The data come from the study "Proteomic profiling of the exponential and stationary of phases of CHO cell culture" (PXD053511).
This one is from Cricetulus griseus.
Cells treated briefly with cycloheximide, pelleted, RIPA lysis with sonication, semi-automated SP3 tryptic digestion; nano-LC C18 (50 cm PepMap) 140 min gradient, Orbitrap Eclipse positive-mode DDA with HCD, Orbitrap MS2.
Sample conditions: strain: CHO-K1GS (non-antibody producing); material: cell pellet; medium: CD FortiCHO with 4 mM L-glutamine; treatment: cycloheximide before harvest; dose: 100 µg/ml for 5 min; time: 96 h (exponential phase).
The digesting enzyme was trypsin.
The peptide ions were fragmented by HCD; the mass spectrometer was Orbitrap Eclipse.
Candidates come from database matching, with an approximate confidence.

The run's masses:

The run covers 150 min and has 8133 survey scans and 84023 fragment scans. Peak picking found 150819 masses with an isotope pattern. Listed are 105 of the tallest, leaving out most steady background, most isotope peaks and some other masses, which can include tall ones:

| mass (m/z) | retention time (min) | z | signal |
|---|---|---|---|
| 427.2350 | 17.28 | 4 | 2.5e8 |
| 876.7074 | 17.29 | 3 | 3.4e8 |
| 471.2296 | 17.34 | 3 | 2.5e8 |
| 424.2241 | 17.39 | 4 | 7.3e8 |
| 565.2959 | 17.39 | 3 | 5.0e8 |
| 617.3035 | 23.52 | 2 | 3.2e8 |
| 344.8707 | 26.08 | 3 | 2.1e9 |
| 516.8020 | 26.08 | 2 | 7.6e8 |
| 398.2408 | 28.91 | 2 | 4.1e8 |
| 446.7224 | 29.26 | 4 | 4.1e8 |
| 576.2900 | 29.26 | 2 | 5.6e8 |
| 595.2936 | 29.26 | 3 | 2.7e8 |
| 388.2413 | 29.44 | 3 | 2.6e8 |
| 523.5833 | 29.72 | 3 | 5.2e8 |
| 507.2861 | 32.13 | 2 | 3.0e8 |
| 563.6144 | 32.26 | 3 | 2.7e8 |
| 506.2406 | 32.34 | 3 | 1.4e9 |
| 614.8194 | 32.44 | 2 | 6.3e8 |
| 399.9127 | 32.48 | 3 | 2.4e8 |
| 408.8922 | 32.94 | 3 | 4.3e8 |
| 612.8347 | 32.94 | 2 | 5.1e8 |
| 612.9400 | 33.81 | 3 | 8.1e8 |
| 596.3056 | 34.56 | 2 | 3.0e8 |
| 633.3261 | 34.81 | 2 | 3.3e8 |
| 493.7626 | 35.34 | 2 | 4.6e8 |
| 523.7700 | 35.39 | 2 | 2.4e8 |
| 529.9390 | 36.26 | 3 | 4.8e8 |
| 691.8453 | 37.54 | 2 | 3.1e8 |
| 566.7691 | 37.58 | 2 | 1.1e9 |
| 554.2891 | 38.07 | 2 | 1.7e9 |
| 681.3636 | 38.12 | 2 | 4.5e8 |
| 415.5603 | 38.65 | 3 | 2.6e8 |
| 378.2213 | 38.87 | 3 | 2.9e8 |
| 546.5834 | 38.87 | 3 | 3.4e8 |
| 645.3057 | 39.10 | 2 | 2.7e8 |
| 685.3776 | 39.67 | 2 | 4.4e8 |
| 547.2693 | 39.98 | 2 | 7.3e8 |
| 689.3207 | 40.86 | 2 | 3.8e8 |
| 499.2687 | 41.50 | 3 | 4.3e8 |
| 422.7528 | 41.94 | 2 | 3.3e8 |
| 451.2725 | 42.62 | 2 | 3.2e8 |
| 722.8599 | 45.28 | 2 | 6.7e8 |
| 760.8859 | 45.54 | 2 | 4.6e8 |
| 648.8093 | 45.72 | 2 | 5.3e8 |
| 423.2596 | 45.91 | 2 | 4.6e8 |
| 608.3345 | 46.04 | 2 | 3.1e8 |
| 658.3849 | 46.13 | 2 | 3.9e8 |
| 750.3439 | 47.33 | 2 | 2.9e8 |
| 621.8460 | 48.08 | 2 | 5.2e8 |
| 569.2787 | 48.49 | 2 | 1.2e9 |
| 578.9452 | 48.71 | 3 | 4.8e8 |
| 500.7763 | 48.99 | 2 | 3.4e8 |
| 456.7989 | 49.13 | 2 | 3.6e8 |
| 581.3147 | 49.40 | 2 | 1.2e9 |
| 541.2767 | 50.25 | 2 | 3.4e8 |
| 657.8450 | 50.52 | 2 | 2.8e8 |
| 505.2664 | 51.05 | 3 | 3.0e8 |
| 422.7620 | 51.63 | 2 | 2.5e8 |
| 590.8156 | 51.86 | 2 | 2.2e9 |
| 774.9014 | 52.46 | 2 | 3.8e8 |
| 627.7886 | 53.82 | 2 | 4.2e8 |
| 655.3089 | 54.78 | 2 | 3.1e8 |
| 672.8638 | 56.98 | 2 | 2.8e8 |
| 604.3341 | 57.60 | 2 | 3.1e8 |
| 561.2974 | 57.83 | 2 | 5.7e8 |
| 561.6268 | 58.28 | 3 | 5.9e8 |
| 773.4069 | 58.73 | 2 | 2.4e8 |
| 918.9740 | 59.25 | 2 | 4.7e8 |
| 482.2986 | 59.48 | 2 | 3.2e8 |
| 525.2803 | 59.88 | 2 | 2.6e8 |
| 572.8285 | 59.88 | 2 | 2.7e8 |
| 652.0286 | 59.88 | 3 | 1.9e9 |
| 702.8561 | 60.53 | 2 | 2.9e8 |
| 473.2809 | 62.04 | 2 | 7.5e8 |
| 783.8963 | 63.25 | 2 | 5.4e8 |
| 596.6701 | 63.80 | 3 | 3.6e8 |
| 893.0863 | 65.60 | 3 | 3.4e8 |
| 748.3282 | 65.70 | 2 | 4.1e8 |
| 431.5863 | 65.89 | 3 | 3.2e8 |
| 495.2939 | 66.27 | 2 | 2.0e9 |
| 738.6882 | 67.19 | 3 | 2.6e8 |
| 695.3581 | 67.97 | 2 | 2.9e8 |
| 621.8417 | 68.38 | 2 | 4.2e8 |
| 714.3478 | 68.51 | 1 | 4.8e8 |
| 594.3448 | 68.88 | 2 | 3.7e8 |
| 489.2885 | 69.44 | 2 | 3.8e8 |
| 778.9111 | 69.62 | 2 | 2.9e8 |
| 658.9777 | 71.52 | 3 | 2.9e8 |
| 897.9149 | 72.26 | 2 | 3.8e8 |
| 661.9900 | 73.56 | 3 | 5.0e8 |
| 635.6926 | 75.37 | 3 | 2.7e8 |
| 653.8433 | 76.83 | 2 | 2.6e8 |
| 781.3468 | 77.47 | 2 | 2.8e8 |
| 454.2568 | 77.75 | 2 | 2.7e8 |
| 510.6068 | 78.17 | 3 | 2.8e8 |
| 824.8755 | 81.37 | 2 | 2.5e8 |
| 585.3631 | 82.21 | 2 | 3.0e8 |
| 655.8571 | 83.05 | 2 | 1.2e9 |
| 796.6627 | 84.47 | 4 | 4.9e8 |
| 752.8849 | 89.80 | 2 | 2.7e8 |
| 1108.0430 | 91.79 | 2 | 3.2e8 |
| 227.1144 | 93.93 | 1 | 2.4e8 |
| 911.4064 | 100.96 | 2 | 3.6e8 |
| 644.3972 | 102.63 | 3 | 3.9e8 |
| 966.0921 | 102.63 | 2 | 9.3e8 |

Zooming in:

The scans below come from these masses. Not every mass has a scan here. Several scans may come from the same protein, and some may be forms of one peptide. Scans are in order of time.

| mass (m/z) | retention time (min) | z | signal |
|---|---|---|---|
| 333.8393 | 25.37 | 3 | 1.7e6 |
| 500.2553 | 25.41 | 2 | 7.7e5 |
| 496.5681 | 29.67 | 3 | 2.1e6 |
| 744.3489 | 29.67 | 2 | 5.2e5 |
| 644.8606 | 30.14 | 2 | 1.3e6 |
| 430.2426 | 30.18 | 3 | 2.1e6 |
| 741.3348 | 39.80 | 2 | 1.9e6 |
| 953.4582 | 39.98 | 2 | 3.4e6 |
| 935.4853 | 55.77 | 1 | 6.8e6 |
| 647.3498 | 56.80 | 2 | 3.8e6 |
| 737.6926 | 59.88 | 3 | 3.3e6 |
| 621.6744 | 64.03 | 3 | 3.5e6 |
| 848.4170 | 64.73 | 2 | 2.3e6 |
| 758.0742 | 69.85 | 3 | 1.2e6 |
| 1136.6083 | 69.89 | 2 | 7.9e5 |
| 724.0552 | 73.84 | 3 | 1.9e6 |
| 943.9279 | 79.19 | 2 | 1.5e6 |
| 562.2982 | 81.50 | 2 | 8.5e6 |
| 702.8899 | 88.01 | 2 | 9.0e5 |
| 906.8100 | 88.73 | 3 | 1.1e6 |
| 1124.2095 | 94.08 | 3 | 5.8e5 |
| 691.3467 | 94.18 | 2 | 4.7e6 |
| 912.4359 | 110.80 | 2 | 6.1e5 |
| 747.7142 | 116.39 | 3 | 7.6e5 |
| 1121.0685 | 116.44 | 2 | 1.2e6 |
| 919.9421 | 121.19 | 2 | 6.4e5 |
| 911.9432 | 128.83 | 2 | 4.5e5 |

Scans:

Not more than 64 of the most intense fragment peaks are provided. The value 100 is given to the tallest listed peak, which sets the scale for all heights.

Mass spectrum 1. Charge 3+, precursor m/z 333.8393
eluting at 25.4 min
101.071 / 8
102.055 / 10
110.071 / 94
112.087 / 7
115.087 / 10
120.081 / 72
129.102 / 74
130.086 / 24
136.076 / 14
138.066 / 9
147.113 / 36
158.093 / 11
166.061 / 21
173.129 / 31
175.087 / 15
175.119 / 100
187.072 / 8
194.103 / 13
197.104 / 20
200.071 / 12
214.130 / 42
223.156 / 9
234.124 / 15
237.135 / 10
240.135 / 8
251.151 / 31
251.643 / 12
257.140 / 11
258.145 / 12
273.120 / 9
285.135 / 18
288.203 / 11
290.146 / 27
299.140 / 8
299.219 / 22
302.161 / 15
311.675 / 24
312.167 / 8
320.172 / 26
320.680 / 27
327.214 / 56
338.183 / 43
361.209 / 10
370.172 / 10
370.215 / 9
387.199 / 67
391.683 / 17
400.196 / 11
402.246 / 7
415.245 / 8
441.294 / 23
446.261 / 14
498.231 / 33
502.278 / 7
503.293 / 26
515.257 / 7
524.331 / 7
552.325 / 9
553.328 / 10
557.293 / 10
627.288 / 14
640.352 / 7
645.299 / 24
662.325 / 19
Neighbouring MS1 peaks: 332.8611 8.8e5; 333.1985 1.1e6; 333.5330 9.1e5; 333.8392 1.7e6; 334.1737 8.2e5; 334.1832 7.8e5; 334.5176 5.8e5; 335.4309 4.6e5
Assignment: SLHFQPDR (secure)
Identified fragments: 175.119 y1, 290.146 y2, 387.199 y3, 194.103 y3²⁺, 515.257 y4, 662.325 y5, 400.196 y6²⁺, 338.183 b3, 158.093 y1-NH3, 273.120 y2-NH3, 370.172 y3-NH3, 498.231 y4-NH3, 645.299 y5-NH3, 391.683 y6-NH3²⁺, 320.172 b3-H2O, 234.124 b4-H2O²⁺, 173.129 a2, 223.156 int LH-CO, 251.151 int LH, 257.140 int HF-CO, 285.135 int HF, 101.071 imm(Q), 110.071 imm(H), 112.087 imm(R-NH3), 120.081 imm(F)

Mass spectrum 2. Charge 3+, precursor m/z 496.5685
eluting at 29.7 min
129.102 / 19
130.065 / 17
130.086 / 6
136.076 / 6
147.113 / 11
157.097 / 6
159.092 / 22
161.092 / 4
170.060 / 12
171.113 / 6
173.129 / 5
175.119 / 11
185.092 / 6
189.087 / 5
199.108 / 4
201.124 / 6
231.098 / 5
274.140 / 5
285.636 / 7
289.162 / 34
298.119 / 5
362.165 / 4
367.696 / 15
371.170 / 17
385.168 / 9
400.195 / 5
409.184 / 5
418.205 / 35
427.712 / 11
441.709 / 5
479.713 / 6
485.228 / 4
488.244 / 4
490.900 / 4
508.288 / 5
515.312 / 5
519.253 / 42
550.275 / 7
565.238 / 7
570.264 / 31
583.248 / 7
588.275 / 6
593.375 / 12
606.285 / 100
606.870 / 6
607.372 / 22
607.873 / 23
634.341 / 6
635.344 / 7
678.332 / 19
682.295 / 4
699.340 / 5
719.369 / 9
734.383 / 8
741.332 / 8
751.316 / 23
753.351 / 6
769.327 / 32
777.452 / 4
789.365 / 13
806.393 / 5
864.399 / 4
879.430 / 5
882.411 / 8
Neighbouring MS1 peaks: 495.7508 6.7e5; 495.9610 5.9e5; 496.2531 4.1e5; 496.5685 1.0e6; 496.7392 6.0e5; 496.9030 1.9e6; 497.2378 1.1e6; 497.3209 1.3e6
Assignment: SPSHSSWLSTEGGR (secure)
Identified fragments: 175.119 y1, 289.162 y3, 418.205 y4, 519.253 y5, 606.285 y6, 719.369 y7, 185.092 b2, 409.184 b4, 583.248 b6, 769.327 b7, 385.168 b7²⁺, 882.411 b8, 441.709 b8²⁺, 485.228 b9²⁺, 400.195 y4-H2O, 588.275 y6-H2O, 565.238 b6-H2O, 751.316 b7-H2O, 864.399 b8-H2O, 157.097 a2, 741.332 a7, 161.092 int ST-CO, 173.129 int LS-CO, 189.087 int ST, 201.124 int LS, 231.098 int TE, 682.295 int PSHSSW, 159.092 imm(W)

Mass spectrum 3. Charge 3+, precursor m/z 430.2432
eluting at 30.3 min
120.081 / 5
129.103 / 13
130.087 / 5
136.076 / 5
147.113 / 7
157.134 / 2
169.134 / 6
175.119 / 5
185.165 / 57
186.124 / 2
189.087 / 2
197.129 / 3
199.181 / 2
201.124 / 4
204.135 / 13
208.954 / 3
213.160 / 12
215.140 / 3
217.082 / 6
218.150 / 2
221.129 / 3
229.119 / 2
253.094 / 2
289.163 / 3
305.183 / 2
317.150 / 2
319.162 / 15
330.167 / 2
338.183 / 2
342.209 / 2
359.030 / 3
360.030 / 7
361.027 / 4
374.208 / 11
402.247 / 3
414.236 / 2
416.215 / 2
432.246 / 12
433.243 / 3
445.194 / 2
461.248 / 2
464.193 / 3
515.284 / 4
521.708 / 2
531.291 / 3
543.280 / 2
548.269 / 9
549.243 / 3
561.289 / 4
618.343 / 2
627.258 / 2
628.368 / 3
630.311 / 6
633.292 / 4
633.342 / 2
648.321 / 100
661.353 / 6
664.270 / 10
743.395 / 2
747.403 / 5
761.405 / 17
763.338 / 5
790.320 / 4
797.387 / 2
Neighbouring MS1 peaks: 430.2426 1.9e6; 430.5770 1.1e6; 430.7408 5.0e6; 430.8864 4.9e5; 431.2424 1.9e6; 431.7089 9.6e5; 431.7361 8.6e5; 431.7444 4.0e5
Assignment: LKDSALLDQSAK (probable)
Identified fragments: 147.113 y1, 218.150 y2, 305.183 y3, 433.243 y4, 548.269 y5, 661.353 y6, 515.284 b5, 628.368 b6, 129.103 y1-H2O, 130.087 y1-NH3, 201.124 y2-NH3, 416.215 y4-NH3, 414.236 y8-H2O²⁺

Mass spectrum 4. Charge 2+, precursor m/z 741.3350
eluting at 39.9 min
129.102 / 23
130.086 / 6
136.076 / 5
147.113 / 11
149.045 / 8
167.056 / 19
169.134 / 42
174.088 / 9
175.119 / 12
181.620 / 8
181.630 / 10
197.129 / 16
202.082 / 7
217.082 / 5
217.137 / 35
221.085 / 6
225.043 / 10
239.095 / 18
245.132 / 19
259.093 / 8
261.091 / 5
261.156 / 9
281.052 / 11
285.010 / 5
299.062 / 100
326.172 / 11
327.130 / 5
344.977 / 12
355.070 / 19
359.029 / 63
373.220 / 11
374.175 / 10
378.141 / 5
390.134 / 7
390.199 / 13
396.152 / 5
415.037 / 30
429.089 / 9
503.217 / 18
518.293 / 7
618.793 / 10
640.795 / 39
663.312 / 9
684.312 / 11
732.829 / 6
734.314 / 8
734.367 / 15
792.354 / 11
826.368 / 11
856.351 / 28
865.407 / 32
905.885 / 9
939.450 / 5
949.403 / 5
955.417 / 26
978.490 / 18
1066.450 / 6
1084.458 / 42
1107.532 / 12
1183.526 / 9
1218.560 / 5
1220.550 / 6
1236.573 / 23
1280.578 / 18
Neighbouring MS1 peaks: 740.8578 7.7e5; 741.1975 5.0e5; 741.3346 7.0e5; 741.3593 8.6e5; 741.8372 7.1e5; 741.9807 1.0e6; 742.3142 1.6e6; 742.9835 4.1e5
Assignment: NSPVEYEC[Carbamidomethyl]INEK (secure)
Identified fragments: 147.113 y1, 390.199 y3, 663.312 y5, 792.354 y6, 955.417 y7, 1084.458 y8, 1183.526 y9, 1280.578 y10, 640.795 y10²⁺, 684.312 y11²⁺, 202.082 b2, 129.102 y1-H2O, 130.086 y1-NH3, 1066.450 y8-H2O, 174.088 a2, 326.172 int PVE, 136.076 imm(Y)
Probable co-eluting peptide: LMEEIMSEKENK, charge 2, m/z 740.86; its peaks: 245.132 b2, 261.156 y2, 374.175 b3, 503.217 b4, 518.293 y4, 734.367 y6, 865.407 y7, 978.490 y8, 1107.532 y9, 1220.550 b10, 1236.573 y10

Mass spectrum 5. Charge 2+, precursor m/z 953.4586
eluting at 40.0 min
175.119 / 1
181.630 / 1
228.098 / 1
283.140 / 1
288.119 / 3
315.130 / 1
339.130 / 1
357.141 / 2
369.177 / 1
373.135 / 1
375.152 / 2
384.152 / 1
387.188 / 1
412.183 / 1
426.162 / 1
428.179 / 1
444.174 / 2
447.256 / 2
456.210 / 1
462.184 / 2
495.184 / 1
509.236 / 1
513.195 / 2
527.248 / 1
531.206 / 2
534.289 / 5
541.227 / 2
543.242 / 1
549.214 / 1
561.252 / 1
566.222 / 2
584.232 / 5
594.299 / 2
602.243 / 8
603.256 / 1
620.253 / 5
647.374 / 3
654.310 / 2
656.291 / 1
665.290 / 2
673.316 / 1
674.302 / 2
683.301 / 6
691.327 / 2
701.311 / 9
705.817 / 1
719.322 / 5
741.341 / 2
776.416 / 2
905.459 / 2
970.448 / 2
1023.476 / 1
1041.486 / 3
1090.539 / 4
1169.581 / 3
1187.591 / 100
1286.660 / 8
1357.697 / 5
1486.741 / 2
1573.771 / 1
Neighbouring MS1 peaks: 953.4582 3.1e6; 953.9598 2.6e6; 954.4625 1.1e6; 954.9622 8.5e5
Assignment: GTSSSEAVPGQEELSTQAK (secure)
Identified fragments: 447.256 y4, 534.289 y5, 647.374 y6, 776.416 y7, 905.459 y8, 1090.539 y10, 1187.591 y11, 594.299 y11²⁺, 1286.660 y12, 1357.697 y13, 1486.741 y14, 1573.771 y15, 549.214 b6, 620.253 b7, 719.322 b8, 1169.581 y11-H2O, 228.098 b3-H2O, 315.130 b4-H2O, 531.206 b6-H2O, 602.243 b7-H2O, 701.311 b8-H2O, 691.327 a8, 283.140 int PGQ, 288.119 int SEA, 375.152 int SSEA, 387.188 int SEAV, 412.183 int PGQE, 444.174 int GQEE, 541.227 int PGQEE, 654.310 int PGQEEL

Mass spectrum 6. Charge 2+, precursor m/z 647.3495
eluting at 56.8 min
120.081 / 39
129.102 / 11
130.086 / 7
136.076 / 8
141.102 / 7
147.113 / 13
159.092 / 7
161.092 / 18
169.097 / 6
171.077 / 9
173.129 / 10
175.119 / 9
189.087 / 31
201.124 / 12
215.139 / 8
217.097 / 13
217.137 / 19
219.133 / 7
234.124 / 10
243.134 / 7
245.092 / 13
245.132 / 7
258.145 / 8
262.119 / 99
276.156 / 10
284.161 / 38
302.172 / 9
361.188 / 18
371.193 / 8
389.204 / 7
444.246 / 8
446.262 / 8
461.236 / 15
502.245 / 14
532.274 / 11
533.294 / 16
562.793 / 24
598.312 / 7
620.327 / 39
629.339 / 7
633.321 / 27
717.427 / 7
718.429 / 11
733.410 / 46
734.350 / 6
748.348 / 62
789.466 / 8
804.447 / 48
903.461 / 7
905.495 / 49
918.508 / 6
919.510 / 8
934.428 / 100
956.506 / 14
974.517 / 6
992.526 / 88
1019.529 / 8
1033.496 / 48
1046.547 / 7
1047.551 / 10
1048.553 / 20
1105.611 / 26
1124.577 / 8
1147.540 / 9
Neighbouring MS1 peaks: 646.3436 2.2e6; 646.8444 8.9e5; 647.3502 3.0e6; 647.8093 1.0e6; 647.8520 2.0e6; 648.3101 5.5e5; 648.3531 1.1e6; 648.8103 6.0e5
Assignment: TSLSTALSSGLEK (secure)
Identified fragments: 147.113 y1, 276.156 y2, 446.262 y4, 533.294 y5, 620.327 y6, 733.410 y7, 804.447 y8, 905.495 y9, 992.526 y10, 1105.611 y11, 189.087 b2, 302.172 b3, 389.204 b4, 129.102 y1-H2O, 130.086 y1-NH3, 258.145 y2-H2O, 444.246 y9-H2O²⁺, 974.517 y10-H2O, 171.077 b2-H2O, 284.161 b3-H2O, 371.193 b4-H2O, 161.092 a2
Probable co-eluting peptide: FNVWDTAGQEK, charge 2, m/z 647.81; its peaks: 262.119 b2, 361.188 b3, 461.236 y4, 532.274 y5, 633.321 y6, 748.348 y7, 934.428 y8, 1033.496 y9, 1147.540 y10

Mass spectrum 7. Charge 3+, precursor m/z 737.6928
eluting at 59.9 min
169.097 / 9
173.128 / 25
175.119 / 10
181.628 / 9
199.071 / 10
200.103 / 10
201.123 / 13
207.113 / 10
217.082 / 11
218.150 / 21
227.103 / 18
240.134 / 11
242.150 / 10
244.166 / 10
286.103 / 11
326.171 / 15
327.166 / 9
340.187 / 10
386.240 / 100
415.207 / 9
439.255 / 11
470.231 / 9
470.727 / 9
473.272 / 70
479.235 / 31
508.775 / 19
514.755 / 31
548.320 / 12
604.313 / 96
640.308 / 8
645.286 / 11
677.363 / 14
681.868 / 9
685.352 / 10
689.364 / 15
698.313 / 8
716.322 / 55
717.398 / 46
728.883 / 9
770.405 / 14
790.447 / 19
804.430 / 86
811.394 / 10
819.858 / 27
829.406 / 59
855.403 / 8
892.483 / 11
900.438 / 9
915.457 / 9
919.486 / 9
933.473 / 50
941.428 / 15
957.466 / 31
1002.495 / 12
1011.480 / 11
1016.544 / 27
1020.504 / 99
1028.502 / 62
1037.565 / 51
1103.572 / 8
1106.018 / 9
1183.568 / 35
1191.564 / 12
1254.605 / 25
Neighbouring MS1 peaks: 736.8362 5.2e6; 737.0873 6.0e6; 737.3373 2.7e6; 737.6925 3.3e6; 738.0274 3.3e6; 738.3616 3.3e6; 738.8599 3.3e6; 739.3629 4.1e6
Assignment: GSQDKEAIQAYSESLMSPAAK (secure)
Identified fragments: 218.150 y2, 386.240 y4, 473.272 y5, 604.313 y6, 717.398 y7, 804.430 y8, 933.473 y9, 1020.504 y10, 1183.568 y11, 1254.605 y12, 645.286 b6, 716.322 b7, 829.406 b8, 415.207 b8²⁺, 957.466 b9, 479.235 b9²⁺, 1028.502 b10, 514.755 b10²⁺, 1191.564 b11, 201.123 y2-NH3, 915.457 y9-H2O, 1002.495 y10-H2O, 698.313 b7-H2O, 811.394 b8-H2O, 470.231 b9-H2O²⁺, 470.727 b9-NH3²⁺, 1011.480 b10-NH3, 169.097 int PA, 199.071 int SE-H2O, 200.103 int QA, 217.082 int SE, 240.134 int PAA, 242.150 int IQ, 327.166 int SPAA
Probable co-eluting peptide: IPEVPAVPATDAAPK, charge 2, m/z 738.41; its peaks: 244.166 y2, 340.187 b3, 439.255 b4, 770.405 y8, 1037.565 y11

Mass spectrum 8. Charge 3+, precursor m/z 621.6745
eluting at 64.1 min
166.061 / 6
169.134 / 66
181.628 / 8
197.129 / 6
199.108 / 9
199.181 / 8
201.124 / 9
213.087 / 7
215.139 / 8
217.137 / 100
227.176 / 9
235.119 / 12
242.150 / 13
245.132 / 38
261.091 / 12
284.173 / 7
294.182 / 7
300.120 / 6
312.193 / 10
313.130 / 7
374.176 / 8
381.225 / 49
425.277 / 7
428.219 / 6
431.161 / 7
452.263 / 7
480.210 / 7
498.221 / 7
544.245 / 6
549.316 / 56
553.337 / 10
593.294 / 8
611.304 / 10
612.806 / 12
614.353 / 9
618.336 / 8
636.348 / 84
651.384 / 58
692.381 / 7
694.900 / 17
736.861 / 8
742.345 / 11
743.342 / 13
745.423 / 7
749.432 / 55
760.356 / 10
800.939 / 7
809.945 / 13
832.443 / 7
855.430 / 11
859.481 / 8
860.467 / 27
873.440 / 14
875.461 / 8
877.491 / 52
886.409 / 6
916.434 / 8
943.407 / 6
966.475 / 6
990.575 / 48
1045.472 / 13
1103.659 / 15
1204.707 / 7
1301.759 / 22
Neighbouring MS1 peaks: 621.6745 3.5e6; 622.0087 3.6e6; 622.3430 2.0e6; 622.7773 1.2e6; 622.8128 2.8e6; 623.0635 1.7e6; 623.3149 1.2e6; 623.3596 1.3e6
Assignment: IMETSPTLLQISPAPHK (secure)
Identified fragments: 284.173 y2, 381.225 y3, 452.263 y4, 549.316 y5, 636.348 y6, 749.432 y7, 877.491 y8, 990.575 y9, 1103.659 y10, 1204.707 y11, 1301.759 y12, 651.384 y12²⁺, 694.900 y13²⁺, 745.423 y14²⁺, 809.945 y15²⁺, 875.461 y16²⁺, 245.132 b2, 374.176 b3, 760.356 b7, 873.440 b8, 618.336 y6-H2O, 859.481 y8-H2O, 860.467 y8-NH3, 800.939 y15-H2O²⁺, 544.245 b5-H2O, 742.345 b7-H2O, 855.430 b8-H2O, 217.137 a2, 197.129 int TL-H2O, 199.108 int PT, 199.181 int LL-CO, 201.124 int IS, 215.139 int TL, 227.176 int LL, 235.119 int PH, 242.150 int LQ, 261.091 int ME, 294.182 int PTL-H2O, 312.193 int PTL, 425.277 int PTLL, 553.337 int PTLLQ

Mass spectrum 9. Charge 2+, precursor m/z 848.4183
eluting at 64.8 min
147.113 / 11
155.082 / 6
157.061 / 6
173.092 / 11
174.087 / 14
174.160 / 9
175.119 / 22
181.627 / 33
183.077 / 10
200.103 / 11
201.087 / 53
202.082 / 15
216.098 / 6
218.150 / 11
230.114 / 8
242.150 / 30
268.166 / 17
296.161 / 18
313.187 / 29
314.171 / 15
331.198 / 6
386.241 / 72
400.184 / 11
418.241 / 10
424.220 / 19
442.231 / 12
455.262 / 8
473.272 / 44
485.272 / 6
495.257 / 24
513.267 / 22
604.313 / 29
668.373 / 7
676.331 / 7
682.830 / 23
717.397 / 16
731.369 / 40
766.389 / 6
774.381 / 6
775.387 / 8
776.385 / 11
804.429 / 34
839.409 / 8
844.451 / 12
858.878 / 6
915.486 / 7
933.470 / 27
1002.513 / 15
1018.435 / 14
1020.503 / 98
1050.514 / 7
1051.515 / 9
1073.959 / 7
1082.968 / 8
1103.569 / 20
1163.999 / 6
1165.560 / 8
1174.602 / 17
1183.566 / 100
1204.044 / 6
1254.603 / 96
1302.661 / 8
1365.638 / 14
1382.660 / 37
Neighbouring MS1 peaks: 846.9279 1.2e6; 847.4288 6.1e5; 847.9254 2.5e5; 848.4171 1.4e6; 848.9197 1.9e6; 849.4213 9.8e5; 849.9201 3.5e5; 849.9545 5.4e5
Compared with scan 7, the neutral mass is about 515.23 Da lighter. Recurring here: that scan's y5, y6, y7, y8, y9, y10, y11 and y12. Moved by the same mass: scan 7's b7 to 201.087 (b2 here), b8 to 314.171 (b3 here), b9 to 442.231 (b4 here), b10 to 513.267 (b5 here), b11 to 676.331 (b6 here).
Assignment: EAIQAYSESLMSPAAK (secure)
Identified fragments: 147.113 y1, 218.150 y2, 386.241 y4, 473.272 y5, 604.313 y6, 717.397 y7, 804.429 y8, 933.470 y9, 1020.503 y10, 1183.566 y11, 1254.603 y12, 1382.660 y13, 201.087 b2, 314.171 b3, 442.231 b4, 513.267 b5, 676.331 b6, 455.262 y5-H2O, 1165.560 y11-H2O, 1365.638 y13-NH3, 682.830 y13-H2O²⁺, 775.387 y15-NH3²⁺, 183.077 b2-H2O, 296.161 b3-H2O, 424.220 b4-H2O, 495.257 b5-H2O, 173.092 a2, 485.272 a5, 839.409 precursor-H2O²⁺, 200.103 int QA, 242.150 int IQ, 313.187 int AIQ

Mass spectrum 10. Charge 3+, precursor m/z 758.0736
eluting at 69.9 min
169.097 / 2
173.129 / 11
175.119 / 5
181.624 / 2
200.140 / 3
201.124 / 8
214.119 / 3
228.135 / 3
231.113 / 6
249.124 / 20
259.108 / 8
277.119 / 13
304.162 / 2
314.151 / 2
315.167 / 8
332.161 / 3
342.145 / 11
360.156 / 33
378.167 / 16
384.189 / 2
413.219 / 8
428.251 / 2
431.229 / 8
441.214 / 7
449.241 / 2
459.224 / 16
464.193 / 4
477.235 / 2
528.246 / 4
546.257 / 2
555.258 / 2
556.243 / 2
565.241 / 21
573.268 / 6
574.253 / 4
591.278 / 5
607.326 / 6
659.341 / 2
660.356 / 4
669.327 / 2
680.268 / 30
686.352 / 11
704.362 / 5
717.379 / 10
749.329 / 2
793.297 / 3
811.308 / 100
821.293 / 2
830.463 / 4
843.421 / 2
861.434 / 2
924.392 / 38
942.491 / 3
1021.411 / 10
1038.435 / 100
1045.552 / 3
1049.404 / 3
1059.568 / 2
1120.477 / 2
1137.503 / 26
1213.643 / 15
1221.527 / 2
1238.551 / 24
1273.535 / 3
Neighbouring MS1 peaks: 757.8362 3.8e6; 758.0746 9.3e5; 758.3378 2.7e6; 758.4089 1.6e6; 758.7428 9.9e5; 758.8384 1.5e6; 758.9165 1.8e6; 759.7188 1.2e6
Assignment: TVTSGSIQSVVPASQLGPTVDTK (probable)
Identified fragments: 660.356 y6, 717.379 y7, 830.463 y8, 1045.552 y10, 1213.643 y12, 607.326 y12²⁺, 201.124 b2, 861.434 b9, 1059.568 b11, 843.421 b9-H2O, 173.129 a2
Probable co-eluting peptide: EFTVNIMDTC[Carbamidomethyl]ER, charge 2, m/z 757.84; its peaks: 175.119 y1, 277.119 b2, 304.162 y2, 378.167 b3, 464.193 y3, 477.235 b4, 565.241 y4, 591.278 b5, 680.268 y5, 704.362 b6, 811.308 y6, 924.392 y7, 1038.435 y8, 1137.503 y9, 1238.551 y10

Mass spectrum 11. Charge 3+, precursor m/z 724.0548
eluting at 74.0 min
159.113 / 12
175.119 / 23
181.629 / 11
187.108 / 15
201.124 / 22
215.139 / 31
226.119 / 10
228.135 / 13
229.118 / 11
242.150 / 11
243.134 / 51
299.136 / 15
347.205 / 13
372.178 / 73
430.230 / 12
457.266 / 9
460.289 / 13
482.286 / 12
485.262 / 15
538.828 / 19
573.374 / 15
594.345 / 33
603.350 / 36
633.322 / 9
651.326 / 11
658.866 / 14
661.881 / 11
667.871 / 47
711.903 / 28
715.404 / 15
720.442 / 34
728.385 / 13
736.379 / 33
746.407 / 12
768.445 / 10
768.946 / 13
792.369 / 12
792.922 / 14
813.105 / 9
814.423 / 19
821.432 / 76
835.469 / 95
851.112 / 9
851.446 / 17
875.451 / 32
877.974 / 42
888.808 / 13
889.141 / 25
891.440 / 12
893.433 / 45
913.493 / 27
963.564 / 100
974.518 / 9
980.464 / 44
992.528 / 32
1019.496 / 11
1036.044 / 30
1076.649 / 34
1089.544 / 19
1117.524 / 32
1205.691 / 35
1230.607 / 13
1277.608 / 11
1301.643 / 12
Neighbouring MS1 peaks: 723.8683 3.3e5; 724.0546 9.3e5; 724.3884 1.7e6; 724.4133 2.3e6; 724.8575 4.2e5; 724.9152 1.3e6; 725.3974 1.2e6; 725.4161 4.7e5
Assignment: VSGTALGLGIALHSPC[Carbamidomethyl]YGQIR (secure)
Identified fragments: 175.119 y1, 893.433 y7, 980.464 y8, 1117.524 y9, 1230.607 y10, 1301.643 y11, 651.326 y11²⁺, 736.379 y13²⁺, 792.922 y14²⁺, 821.432 y15²⁺, 877.974 y16²⁺, 913.493 y17²⁺, 992.528 y19²⁺, 1036.044 y20²⁺, 187.108 b2, 226.119 b3-H2O, 159.113 a2, 228.135 int GLG, 242.150 int ALG
Probable co-eluting peptide: IEEIKDFLLTAR, charge 2, m/z 724.41; its peaks: 243.134 b2, 347.205 y3, 372.178 b3, 460.289 y4, 485.262 b4, 573.374 y5, 720.442 y6, 728.385 b6, 835.469 y7, 875.451 b7, 963.564 y8, 1076.649 y9, 1205.691 y10

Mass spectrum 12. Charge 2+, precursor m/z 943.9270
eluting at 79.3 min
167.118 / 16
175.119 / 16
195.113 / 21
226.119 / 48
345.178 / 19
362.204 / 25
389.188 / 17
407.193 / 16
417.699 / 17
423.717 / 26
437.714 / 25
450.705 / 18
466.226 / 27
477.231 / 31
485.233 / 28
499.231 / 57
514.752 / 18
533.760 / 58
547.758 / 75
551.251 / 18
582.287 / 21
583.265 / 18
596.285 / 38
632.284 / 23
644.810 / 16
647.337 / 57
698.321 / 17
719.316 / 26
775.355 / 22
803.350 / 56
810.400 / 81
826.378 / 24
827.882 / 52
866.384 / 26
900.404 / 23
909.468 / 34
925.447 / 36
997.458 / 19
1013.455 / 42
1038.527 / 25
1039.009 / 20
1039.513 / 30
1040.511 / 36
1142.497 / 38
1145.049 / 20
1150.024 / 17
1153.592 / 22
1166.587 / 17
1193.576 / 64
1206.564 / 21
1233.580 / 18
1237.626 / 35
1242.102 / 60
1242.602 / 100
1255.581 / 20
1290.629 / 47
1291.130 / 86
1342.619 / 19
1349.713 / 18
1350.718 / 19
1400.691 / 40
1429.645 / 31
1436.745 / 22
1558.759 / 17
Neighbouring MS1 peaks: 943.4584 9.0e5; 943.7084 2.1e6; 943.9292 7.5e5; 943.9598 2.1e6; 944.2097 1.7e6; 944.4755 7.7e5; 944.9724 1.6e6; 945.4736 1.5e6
Assignment: MTPQSSLEFFSPEAC[Carbamidomethyl]R (probable)
Identified fragments: 175.119 y1, 632.284 y5, 719.316 y6, 866.384 y7, 1013.455 y8, 1142.497 y9, 1342.619 y11, 1429.645 y12, 827.882 y14²⁺, 1255.581 b11

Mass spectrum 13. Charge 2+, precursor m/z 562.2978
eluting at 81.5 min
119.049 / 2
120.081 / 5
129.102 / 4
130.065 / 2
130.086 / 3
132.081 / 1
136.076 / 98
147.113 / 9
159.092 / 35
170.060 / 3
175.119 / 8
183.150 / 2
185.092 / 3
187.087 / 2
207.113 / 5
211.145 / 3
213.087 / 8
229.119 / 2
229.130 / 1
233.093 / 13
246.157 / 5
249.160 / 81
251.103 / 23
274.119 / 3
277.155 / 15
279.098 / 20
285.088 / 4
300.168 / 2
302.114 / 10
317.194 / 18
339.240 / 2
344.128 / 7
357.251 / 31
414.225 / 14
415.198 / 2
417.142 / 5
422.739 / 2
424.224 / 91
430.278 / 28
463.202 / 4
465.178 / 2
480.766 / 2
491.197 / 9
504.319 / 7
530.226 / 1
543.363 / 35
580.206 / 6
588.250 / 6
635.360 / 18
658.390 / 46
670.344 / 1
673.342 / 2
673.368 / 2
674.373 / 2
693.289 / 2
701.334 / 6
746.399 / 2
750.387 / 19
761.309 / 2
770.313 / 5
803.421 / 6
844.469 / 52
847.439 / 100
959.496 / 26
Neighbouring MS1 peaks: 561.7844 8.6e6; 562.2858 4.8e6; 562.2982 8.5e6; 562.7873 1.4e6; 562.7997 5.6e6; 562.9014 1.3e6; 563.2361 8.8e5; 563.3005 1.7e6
Assignment: YLPDMFPIK (secure)
Identified fragments: 147.113 y1, 357.251 y3, 504.319 y4, 635.360 y5, 750.387 y6, 847.439 y7, 424.224 y7²⁺, 480.766 y8²⁺, 277.155 b2, 129.102 y1-H2O, 130.086 y1-NH3, 339.240 y3-H2O, 249.160 a2, 183.150 int LP-CO, 185.092 int PD-CO, 211.145 int LP, 213.087 int PD, 344.128 int PDM, 491.197 int PDMF, 588.250 int PDMFP, 701.334 int PDMFPI, 120.081 imm(F), 136.076 imm(Y)
Probable co-eluting peptide: YDWDLLAAR, charge 2, m/z 561.78; its peaks: 175.119 y1, 246.157 y2, 279.098 b2, 317.194 y3, 430.278 y4, 465.178 b3, 543.363 y5, 580.206 b4, 658.390 y6, 693.289 b5, 844.469 y7, 959.496 y8

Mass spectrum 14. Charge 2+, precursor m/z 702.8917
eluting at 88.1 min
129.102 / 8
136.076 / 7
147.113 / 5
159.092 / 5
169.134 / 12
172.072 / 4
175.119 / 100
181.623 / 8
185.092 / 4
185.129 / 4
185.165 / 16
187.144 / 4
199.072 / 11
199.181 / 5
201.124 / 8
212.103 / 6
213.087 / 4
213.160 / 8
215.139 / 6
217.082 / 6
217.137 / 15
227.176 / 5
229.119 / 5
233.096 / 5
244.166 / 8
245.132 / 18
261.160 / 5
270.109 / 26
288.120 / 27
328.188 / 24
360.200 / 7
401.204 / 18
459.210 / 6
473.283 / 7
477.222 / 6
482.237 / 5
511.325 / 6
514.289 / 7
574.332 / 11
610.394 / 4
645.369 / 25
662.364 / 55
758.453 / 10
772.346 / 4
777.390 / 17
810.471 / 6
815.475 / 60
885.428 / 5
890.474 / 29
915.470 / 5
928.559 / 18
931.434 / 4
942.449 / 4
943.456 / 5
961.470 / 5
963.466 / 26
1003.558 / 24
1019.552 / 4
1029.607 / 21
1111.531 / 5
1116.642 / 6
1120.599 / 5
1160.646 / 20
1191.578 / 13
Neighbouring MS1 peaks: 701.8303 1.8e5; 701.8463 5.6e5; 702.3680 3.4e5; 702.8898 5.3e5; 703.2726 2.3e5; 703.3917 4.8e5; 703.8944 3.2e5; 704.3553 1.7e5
Assignment: LMMTLGLATLGQR (secure)
Identified fragments: 175.119 y1, 360.200 y3, 473.283 y4, 574.332 y5, 645.369 y6, 758.453 y7, 815.475 y8, 928.559 y9, 1029.607 y10, 1160.646 y11, 245.132 b2, 477.222 b4, 459.210 b4-H2O, 217.137 a2

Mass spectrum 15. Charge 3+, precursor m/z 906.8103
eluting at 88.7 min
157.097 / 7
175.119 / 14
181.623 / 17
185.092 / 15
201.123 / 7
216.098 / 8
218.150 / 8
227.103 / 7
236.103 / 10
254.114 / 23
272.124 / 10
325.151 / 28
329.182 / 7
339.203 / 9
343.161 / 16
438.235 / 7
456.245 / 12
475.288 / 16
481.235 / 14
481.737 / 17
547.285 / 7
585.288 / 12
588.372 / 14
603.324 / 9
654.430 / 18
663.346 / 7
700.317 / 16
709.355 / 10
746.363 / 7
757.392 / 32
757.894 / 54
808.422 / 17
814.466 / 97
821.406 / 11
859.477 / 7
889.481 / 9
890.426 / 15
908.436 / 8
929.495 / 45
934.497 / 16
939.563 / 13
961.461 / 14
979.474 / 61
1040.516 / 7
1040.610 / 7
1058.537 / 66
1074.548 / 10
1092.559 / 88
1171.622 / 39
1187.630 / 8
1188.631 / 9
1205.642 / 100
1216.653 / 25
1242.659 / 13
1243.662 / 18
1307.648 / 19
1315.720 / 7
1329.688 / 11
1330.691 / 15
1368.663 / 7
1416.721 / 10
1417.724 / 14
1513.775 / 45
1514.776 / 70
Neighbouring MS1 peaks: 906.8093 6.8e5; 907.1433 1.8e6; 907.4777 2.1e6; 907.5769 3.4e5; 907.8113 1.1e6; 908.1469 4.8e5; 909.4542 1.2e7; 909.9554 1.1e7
Assignment: KYELESASAILPSSALEDPELGSLAK (secure)
Identified fragments: 218.150 y2, 475.288 y5, 588.372 y6, 814.466 y8, 929.495 y9, 1058.537 y10, 1171.622 y11, 1242.659 y12, 1329.688 y13, 1416.721 y14, 1513.775 y15, 757.392 y15²⁺, 821.406 b7, 908.436 b8, 979.474 b9, 1092.559 b10, 1205.642 b11, 603.324 b11²⁺, 201.123 y2-NH3, 456.245 y9-H2O²⁺, 890.426 b8-H2O, 961.461 b9-H2O, 481.235 b9-H2O²⁺, 1074.548 b10-H2O, 1187.630 b11-H2O, 157.097 int PS-CO, 185.092 int PS, 227.103 int PE, 254.114 int PSS-H2O, 272.124 int PSS, 329.182 int GSLA, 343.161 int PSSA, 585.288 int PSSALE, 481.737 b9-H2O²⁺ iso1, 757.894 y15²⁺ iso1, 1188.631 b11-H2O iso1, 1243.662 y12 iso1, 1330.691 y13 iso1, 1417.724 y14 iso1, 1514.776 y15 iso1

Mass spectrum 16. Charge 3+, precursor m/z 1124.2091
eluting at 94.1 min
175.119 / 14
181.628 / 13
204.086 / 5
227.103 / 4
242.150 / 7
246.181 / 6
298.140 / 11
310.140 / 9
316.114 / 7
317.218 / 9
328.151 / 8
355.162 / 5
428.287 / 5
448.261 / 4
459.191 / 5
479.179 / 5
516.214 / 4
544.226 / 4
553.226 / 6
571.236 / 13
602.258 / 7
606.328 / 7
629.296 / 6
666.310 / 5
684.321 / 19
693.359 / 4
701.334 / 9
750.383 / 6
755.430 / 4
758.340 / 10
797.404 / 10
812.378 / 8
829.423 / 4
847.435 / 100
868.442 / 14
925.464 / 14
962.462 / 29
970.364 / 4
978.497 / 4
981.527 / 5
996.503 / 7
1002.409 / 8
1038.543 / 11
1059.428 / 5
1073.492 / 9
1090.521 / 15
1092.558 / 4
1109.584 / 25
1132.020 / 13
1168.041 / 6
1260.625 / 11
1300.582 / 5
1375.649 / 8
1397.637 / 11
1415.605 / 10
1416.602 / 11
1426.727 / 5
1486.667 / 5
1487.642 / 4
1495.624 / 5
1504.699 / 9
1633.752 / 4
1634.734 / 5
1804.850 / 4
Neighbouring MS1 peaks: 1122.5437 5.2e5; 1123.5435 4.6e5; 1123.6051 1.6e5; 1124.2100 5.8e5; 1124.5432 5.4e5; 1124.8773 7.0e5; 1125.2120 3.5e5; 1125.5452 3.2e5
Assignment: LQPEAGSEILAPTEMGLEEDGLQDPGSGTMAVK (secure)
Identified fragments: 246.181 y2, 317.218 y3, 448.261 y4, 606.328 y6, 693.359 y7, 750.383 y8, 847.435 y9, 962.462 y10, 1090.521 y11, 1260.625 y13, 1375.649 y14, 1504.699 y15, 1633.752 y16, 242.150 b2, 812.378 b8, 925.464 b9, 1038.543 b10, 1109.584 b11, 829.423 y9-H2O, 1073.492 y11-NH3, 666.310 b7-NH3, 1092.558 b11-NH3, 227.103 int PE, 298.140 int PEA, 310.140 int PTE-H2O, 328.151 int PTE, 355.162 int QPE, 459.191 int PTEM, 516.214 int PTEMG, 571.236 int PEAGSE, 629.296 int PTEMGL

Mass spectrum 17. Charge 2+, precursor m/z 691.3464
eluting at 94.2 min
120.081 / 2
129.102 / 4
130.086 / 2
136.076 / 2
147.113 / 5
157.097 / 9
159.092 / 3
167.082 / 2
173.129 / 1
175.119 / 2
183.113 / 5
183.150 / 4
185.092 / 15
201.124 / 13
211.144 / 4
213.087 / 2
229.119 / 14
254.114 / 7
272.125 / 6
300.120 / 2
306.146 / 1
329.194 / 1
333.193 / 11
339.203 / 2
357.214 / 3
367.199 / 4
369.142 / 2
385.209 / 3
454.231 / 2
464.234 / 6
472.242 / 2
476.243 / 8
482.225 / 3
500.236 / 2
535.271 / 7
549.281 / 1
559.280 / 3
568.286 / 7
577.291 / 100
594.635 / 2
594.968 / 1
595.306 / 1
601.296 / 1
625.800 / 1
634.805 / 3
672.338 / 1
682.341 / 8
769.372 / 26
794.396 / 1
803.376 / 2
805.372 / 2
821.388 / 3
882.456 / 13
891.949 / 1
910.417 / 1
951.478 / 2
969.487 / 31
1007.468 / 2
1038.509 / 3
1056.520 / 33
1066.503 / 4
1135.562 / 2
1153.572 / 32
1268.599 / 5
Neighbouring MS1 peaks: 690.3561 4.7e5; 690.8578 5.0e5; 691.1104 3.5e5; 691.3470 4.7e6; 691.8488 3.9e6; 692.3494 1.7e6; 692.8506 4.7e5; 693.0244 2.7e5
Assignment: IDPSSLSFAMWK (secure)
Identified fragments: 147.113 y1, 333.193 y2, 464.234 y3, 535.271 y4, 682.341 y5, 769.372 y6, 882.456 y7, 969.487 y8, 1056.520 y9, 1153.572 y10, 577.291 y10²⁺, 1268.599 y11, 634.805 y11²⁺, 229.119 b2, 500.236 b5, 129.102 y1-H2O, 130.086 y1-NH3, 951.478 y8-H2O, 476.243 y8-H2O²⁺, 1038.509 y9-H2O, 1135.562 y10-H2O, 568.286 y10-H2O²⁺, 625.800 y11-H2O²⁺, 482.225 b5-H2O, 595.306 b6-H2O, 201.124 a2, 472.242 a5, 157.097 int PS-CO, 167.082 int PS-H2O, 185.092 int PS, 213.087 int DP, 254.114 int PSS-H2O, 272.125 int PSS, 300.120 int DPS, 306.146 int SFA, 385.209 int PSSL, 120.081 imm(F), 159.092 imm(W)

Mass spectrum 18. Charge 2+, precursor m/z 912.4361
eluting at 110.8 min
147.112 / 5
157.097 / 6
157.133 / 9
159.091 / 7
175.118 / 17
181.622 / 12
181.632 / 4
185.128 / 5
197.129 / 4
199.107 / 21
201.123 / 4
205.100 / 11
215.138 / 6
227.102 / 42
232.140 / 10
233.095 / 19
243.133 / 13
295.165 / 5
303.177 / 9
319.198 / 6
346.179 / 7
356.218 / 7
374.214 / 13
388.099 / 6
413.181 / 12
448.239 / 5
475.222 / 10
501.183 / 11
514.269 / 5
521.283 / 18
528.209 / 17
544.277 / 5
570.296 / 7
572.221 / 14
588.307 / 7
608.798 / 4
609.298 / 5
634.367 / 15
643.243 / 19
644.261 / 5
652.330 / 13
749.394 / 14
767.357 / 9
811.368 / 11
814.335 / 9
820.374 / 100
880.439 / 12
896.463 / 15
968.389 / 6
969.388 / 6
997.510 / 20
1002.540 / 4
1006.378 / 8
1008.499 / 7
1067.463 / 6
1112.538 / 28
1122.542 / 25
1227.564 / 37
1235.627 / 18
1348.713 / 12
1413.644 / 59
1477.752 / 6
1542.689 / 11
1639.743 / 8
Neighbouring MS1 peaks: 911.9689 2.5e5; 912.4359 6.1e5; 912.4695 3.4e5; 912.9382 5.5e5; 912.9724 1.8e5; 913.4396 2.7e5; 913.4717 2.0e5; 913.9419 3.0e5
Assignment: ALPEWDDTFDIFAAGR (secure)
Identified fragments: 175.118 y1, 232.140 y2, 303.177 y3, 374.214 y4, 521.283 y5, 634.367 y6, 749.394 y7, 896.463 y8, 997.510 y9, 1112.538 y10, 1227.564 y11, 1413.644 y12, 1542.689 y13, 1639.743 y14, 820.374 y14²⁺, 185.128 b2, 811.368 y14-H2O²⁺, 157.133 a2, 199.107 int PE-CO, 227.102 int PE, 413.181 int PEW, 528.209 int PEWD, 159.091 imm(W)

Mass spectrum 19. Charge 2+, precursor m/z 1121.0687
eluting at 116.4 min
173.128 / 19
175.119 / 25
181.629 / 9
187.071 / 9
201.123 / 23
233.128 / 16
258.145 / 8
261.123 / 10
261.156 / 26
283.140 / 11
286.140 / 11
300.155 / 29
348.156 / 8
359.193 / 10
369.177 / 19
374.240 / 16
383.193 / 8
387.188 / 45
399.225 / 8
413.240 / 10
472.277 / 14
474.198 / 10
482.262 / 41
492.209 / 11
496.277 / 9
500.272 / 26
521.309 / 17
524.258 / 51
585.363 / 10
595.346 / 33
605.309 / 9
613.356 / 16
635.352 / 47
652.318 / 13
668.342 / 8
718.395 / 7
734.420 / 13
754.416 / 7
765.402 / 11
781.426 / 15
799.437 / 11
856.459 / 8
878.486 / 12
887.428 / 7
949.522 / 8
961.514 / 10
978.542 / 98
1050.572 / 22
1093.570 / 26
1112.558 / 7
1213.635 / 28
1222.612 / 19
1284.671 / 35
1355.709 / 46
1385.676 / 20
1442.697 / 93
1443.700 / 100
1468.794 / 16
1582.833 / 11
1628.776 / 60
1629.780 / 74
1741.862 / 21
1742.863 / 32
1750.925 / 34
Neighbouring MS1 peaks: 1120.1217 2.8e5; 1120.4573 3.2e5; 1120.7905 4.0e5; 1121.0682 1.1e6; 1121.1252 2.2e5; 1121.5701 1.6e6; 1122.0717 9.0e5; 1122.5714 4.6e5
Assignment: TVGEILWGYEDPFVNFINK (secure)
Identified fragments: 261.156 y2, 374.240 y3, 521.309 y4, 635.352 y5, 734.420 y6, 978.542 y8, 1093.570 y9, 1222.612 y10, 1385.676 y11, 1442.697 y12, 1628.776 y13, 1741.862 y14, 201.123 b2, 258.145 b3, 387.188 b4, 500.272 b5, 613.356 b6, 799.437 b7, 856.459 b8, 961.514 y8-NH3, 369.177 b4-H2O, 482.262 b5-H2O, 595.346 b6-H2O, 781.426 b7-H2O, 173.128 a2, 359.193 a4, 472.277 a5, 585.363 a6, 1112.558 precursor-NH3²⁺, 187.071 int GE, 286.140 int VGE, 300.155 int GEI, 399.225 int VGEI, 413.240 int GEIL, 605.309 int PFVNF, 718.395 int PFVNFI, 1443.700 y12 iso1, 1629.780 y13 iso1, 1742.863 y14 iso1

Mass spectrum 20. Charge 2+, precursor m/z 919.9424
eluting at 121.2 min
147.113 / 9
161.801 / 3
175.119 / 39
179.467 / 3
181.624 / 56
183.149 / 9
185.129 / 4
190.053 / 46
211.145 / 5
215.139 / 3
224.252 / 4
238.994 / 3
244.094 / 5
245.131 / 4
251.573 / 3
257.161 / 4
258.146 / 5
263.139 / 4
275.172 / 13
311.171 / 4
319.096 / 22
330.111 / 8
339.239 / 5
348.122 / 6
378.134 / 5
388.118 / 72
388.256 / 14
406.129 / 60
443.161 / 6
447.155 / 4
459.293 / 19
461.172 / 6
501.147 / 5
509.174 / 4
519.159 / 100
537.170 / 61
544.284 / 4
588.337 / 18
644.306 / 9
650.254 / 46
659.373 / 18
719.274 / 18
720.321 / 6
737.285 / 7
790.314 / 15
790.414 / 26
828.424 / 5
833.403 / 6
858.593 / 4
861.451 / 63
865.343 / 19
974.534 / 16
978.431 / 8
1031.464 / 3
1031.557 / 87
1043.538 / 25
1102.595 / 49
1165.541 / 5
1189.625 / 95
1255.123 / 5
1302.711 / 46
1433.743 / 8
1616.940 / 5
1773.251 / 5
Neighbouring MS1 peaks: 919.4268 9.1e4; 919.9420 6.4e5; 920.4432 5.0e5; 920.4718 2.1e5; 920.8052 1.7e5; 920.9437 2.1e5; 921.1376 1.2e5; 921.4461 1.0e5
Assignment: [Acetyl]-M[Oxidation]ESMLSAGIAMAEALQK (secure)
Identified fragments: 147.113 y1, 275.172 y2, 388.256 y3, 459.293 y4, 588.337 y5, 659.373 y6, 790.414 y7, 861.451 y8, 974.534 y9, 1031.557 y10, 1102.595 y11, 1189.625 y12, 1302.711 y13, 1433.743 y14, 190.053 b1, 319.096 b2, 406.129 b3, 537.170 b4, 650.254 b5, 737.285 b6, 865.343 b8, 978.431 b9, 257.161 y2-H2O, 258.146 y2-NH3, 388.118 b3-H2O, 519.159 b4-H2O, 719.274 b6-H2O, 790.314 b7-H2O, 1031.464 b10-H2O, 378.134 a3, 509.174 a4, 185.129 int IA, 245.131 int ML, 330.111 int ESM-H2O, 348.122 int ESM

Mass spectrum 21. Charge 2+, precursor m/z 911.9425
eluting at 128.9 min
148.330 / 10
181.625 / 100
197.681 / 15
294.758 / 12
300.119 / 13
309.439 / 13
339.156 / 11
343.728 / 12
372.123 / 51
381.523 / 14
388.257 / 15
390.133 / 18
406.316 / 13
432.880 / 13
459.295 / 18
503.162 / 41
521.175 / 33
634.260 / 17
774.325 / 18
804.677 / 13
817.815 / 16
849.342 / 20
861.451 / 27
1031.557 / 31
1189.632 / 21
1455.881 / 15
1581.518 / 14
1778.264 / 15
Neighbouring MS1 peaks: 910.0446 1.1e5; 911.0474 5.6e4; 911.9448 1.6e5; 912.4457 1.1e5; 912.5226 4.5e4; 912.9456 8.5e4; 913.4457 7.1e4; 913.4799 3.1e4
Relative to scan 20, this peptide measures about 16.00 Da lighter. Recurring here: that scan's y3, y4, y8, y10 and y12. Moved by the same mass: that scan's b3 to 390.133, b4 to 521.175, b5 to 634.260, b8 to 849.342.
Assignment: [Acetyl]-MESMLSAGIAMAEALQK (secure)
Identified fragments: 388.257 y3, 459.295 y4, 861.451 y8, 1031.557 y10, 1189.632 y12, 390.133 b3, 521.175 b4, 634.260 b5, 849.342 b8, 372.123 b3-H2O, 503.162 b4-H2O, 774.325 b7-H2O

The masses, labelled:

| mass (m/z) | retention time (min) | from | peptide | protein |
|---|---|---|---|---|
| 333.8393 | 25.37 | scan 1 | SLHFQPDR | SCARB1 |
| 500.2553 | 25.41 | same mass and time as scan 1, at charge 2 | SLHFQPDR | SCARB1 |
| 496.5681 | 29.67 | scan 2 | SPSHSSWLSTEGGR | Rab11fip5 |
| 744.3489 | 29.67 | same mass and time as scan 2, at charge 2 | SPSHSSWLSTEGGR | Rab11fip5 |
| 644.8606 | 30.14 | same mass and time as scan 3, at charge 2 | LKDSALLDQSAK | Rab11fip5 |
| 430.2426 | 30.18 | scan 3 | LKDSALLDQSAK | Rab11fip5 |
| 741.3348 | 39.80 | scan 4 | NSPVEYEC[Carbamidomethyl]INEK | Cpne3 |
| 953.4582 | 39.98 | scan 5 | GTSSSEAVPGQEELSTQAK | Rab11fip5 |
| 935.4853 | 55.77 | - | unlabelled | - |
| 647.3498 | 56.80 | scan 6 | TSLSTALSSGLEK | Rab11fip5 |
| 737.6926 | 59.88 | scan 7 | GSQDKEAIQAYSESLMSPAAK | SCARB1 |
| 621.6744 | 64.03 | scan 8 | IMETSPTLLQISPAPHK | Rab11fip5 |
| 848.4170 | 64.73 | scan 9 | EAIQAYSESLMSPAAK | SCARB1 |
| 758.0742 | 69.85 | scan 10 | TVTSGSIQSVVPASQLGPTVDTK | Rab11fip5 |
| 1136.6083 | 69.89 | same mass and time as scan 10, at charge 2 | TVTSGSIQSVVPASQLGPTVDTK | Rab11fip5 |
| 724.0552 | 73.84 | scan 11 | VSGTALGLGIALHSPC[Carbamidomethyl]YGQIR | G6pc3 |
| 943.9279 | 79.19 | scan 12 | MTPQSSLEFFSPEAC[Carbamidomethyl]R | SCARB1 |
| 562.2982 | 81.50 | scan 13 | YLPDMFPIK | SCARB1 |
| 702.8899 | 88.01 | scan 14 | LMMTLGLATLGQR | SCARB1 |
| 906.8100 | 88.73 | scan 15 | KYELESASAILPSSALEDPELGSLAK | Rab11fip5 |
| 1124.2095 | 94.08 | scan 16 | LQPEAGSEILAPTEMGLEEDGLQDPGSGTMAVK | Rab11fip5 |
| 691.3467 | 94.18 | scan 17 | IDPSSLSFAMWK | SCARB1 |
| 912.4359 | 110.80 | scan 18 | ALPEWDDTFDIFAAGR | Rab11fip5 |
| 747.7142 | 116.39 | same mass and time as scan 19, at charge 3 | TVGEILWGYEDPFVNFINK | SCARB1 |
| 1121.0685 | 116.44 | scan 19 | TVGEILWGYEDPFVNFINK | SCARB1 |
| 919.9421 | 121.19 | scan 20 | [Acetyl]-M[Oxidation]ESMLSAGIAMAEALQK | G6pc3 |
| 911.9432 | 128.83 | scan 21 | [Acetyl]-MESMLSAGIAMAEALQK | G6pc3 |

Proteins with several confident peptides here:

- Scans 1, 7, 9, 12, 13, 14, 17 and 19: 8 peptides of Scavenger receptor class B member 1 (SCARB1, Q60417). These scans cover residues 46-57, 118-125, 157-169, 175-202, 266-281 and 480-500 of its 509 residues.
- Scans 2, 3, 5, 6, 8, 10, 15, 16 and 18: 9 peptides of Rab11 family-interacting protein 5 (Rab11fip5, A0A8C2QIW7). These scans cover residues 202-227, 278-291, 393-411, 633-681, 1202-1214, 1217-1239, 1241-1252 and 1293-1309 of its 1309 residues.
- Scans 11, 20 and 21: 2 peptides of Glucose-6-phosphatase (G6pc3, G3HLJ2). These scans cover residues 1-17 and 254-274 of its 346 residues.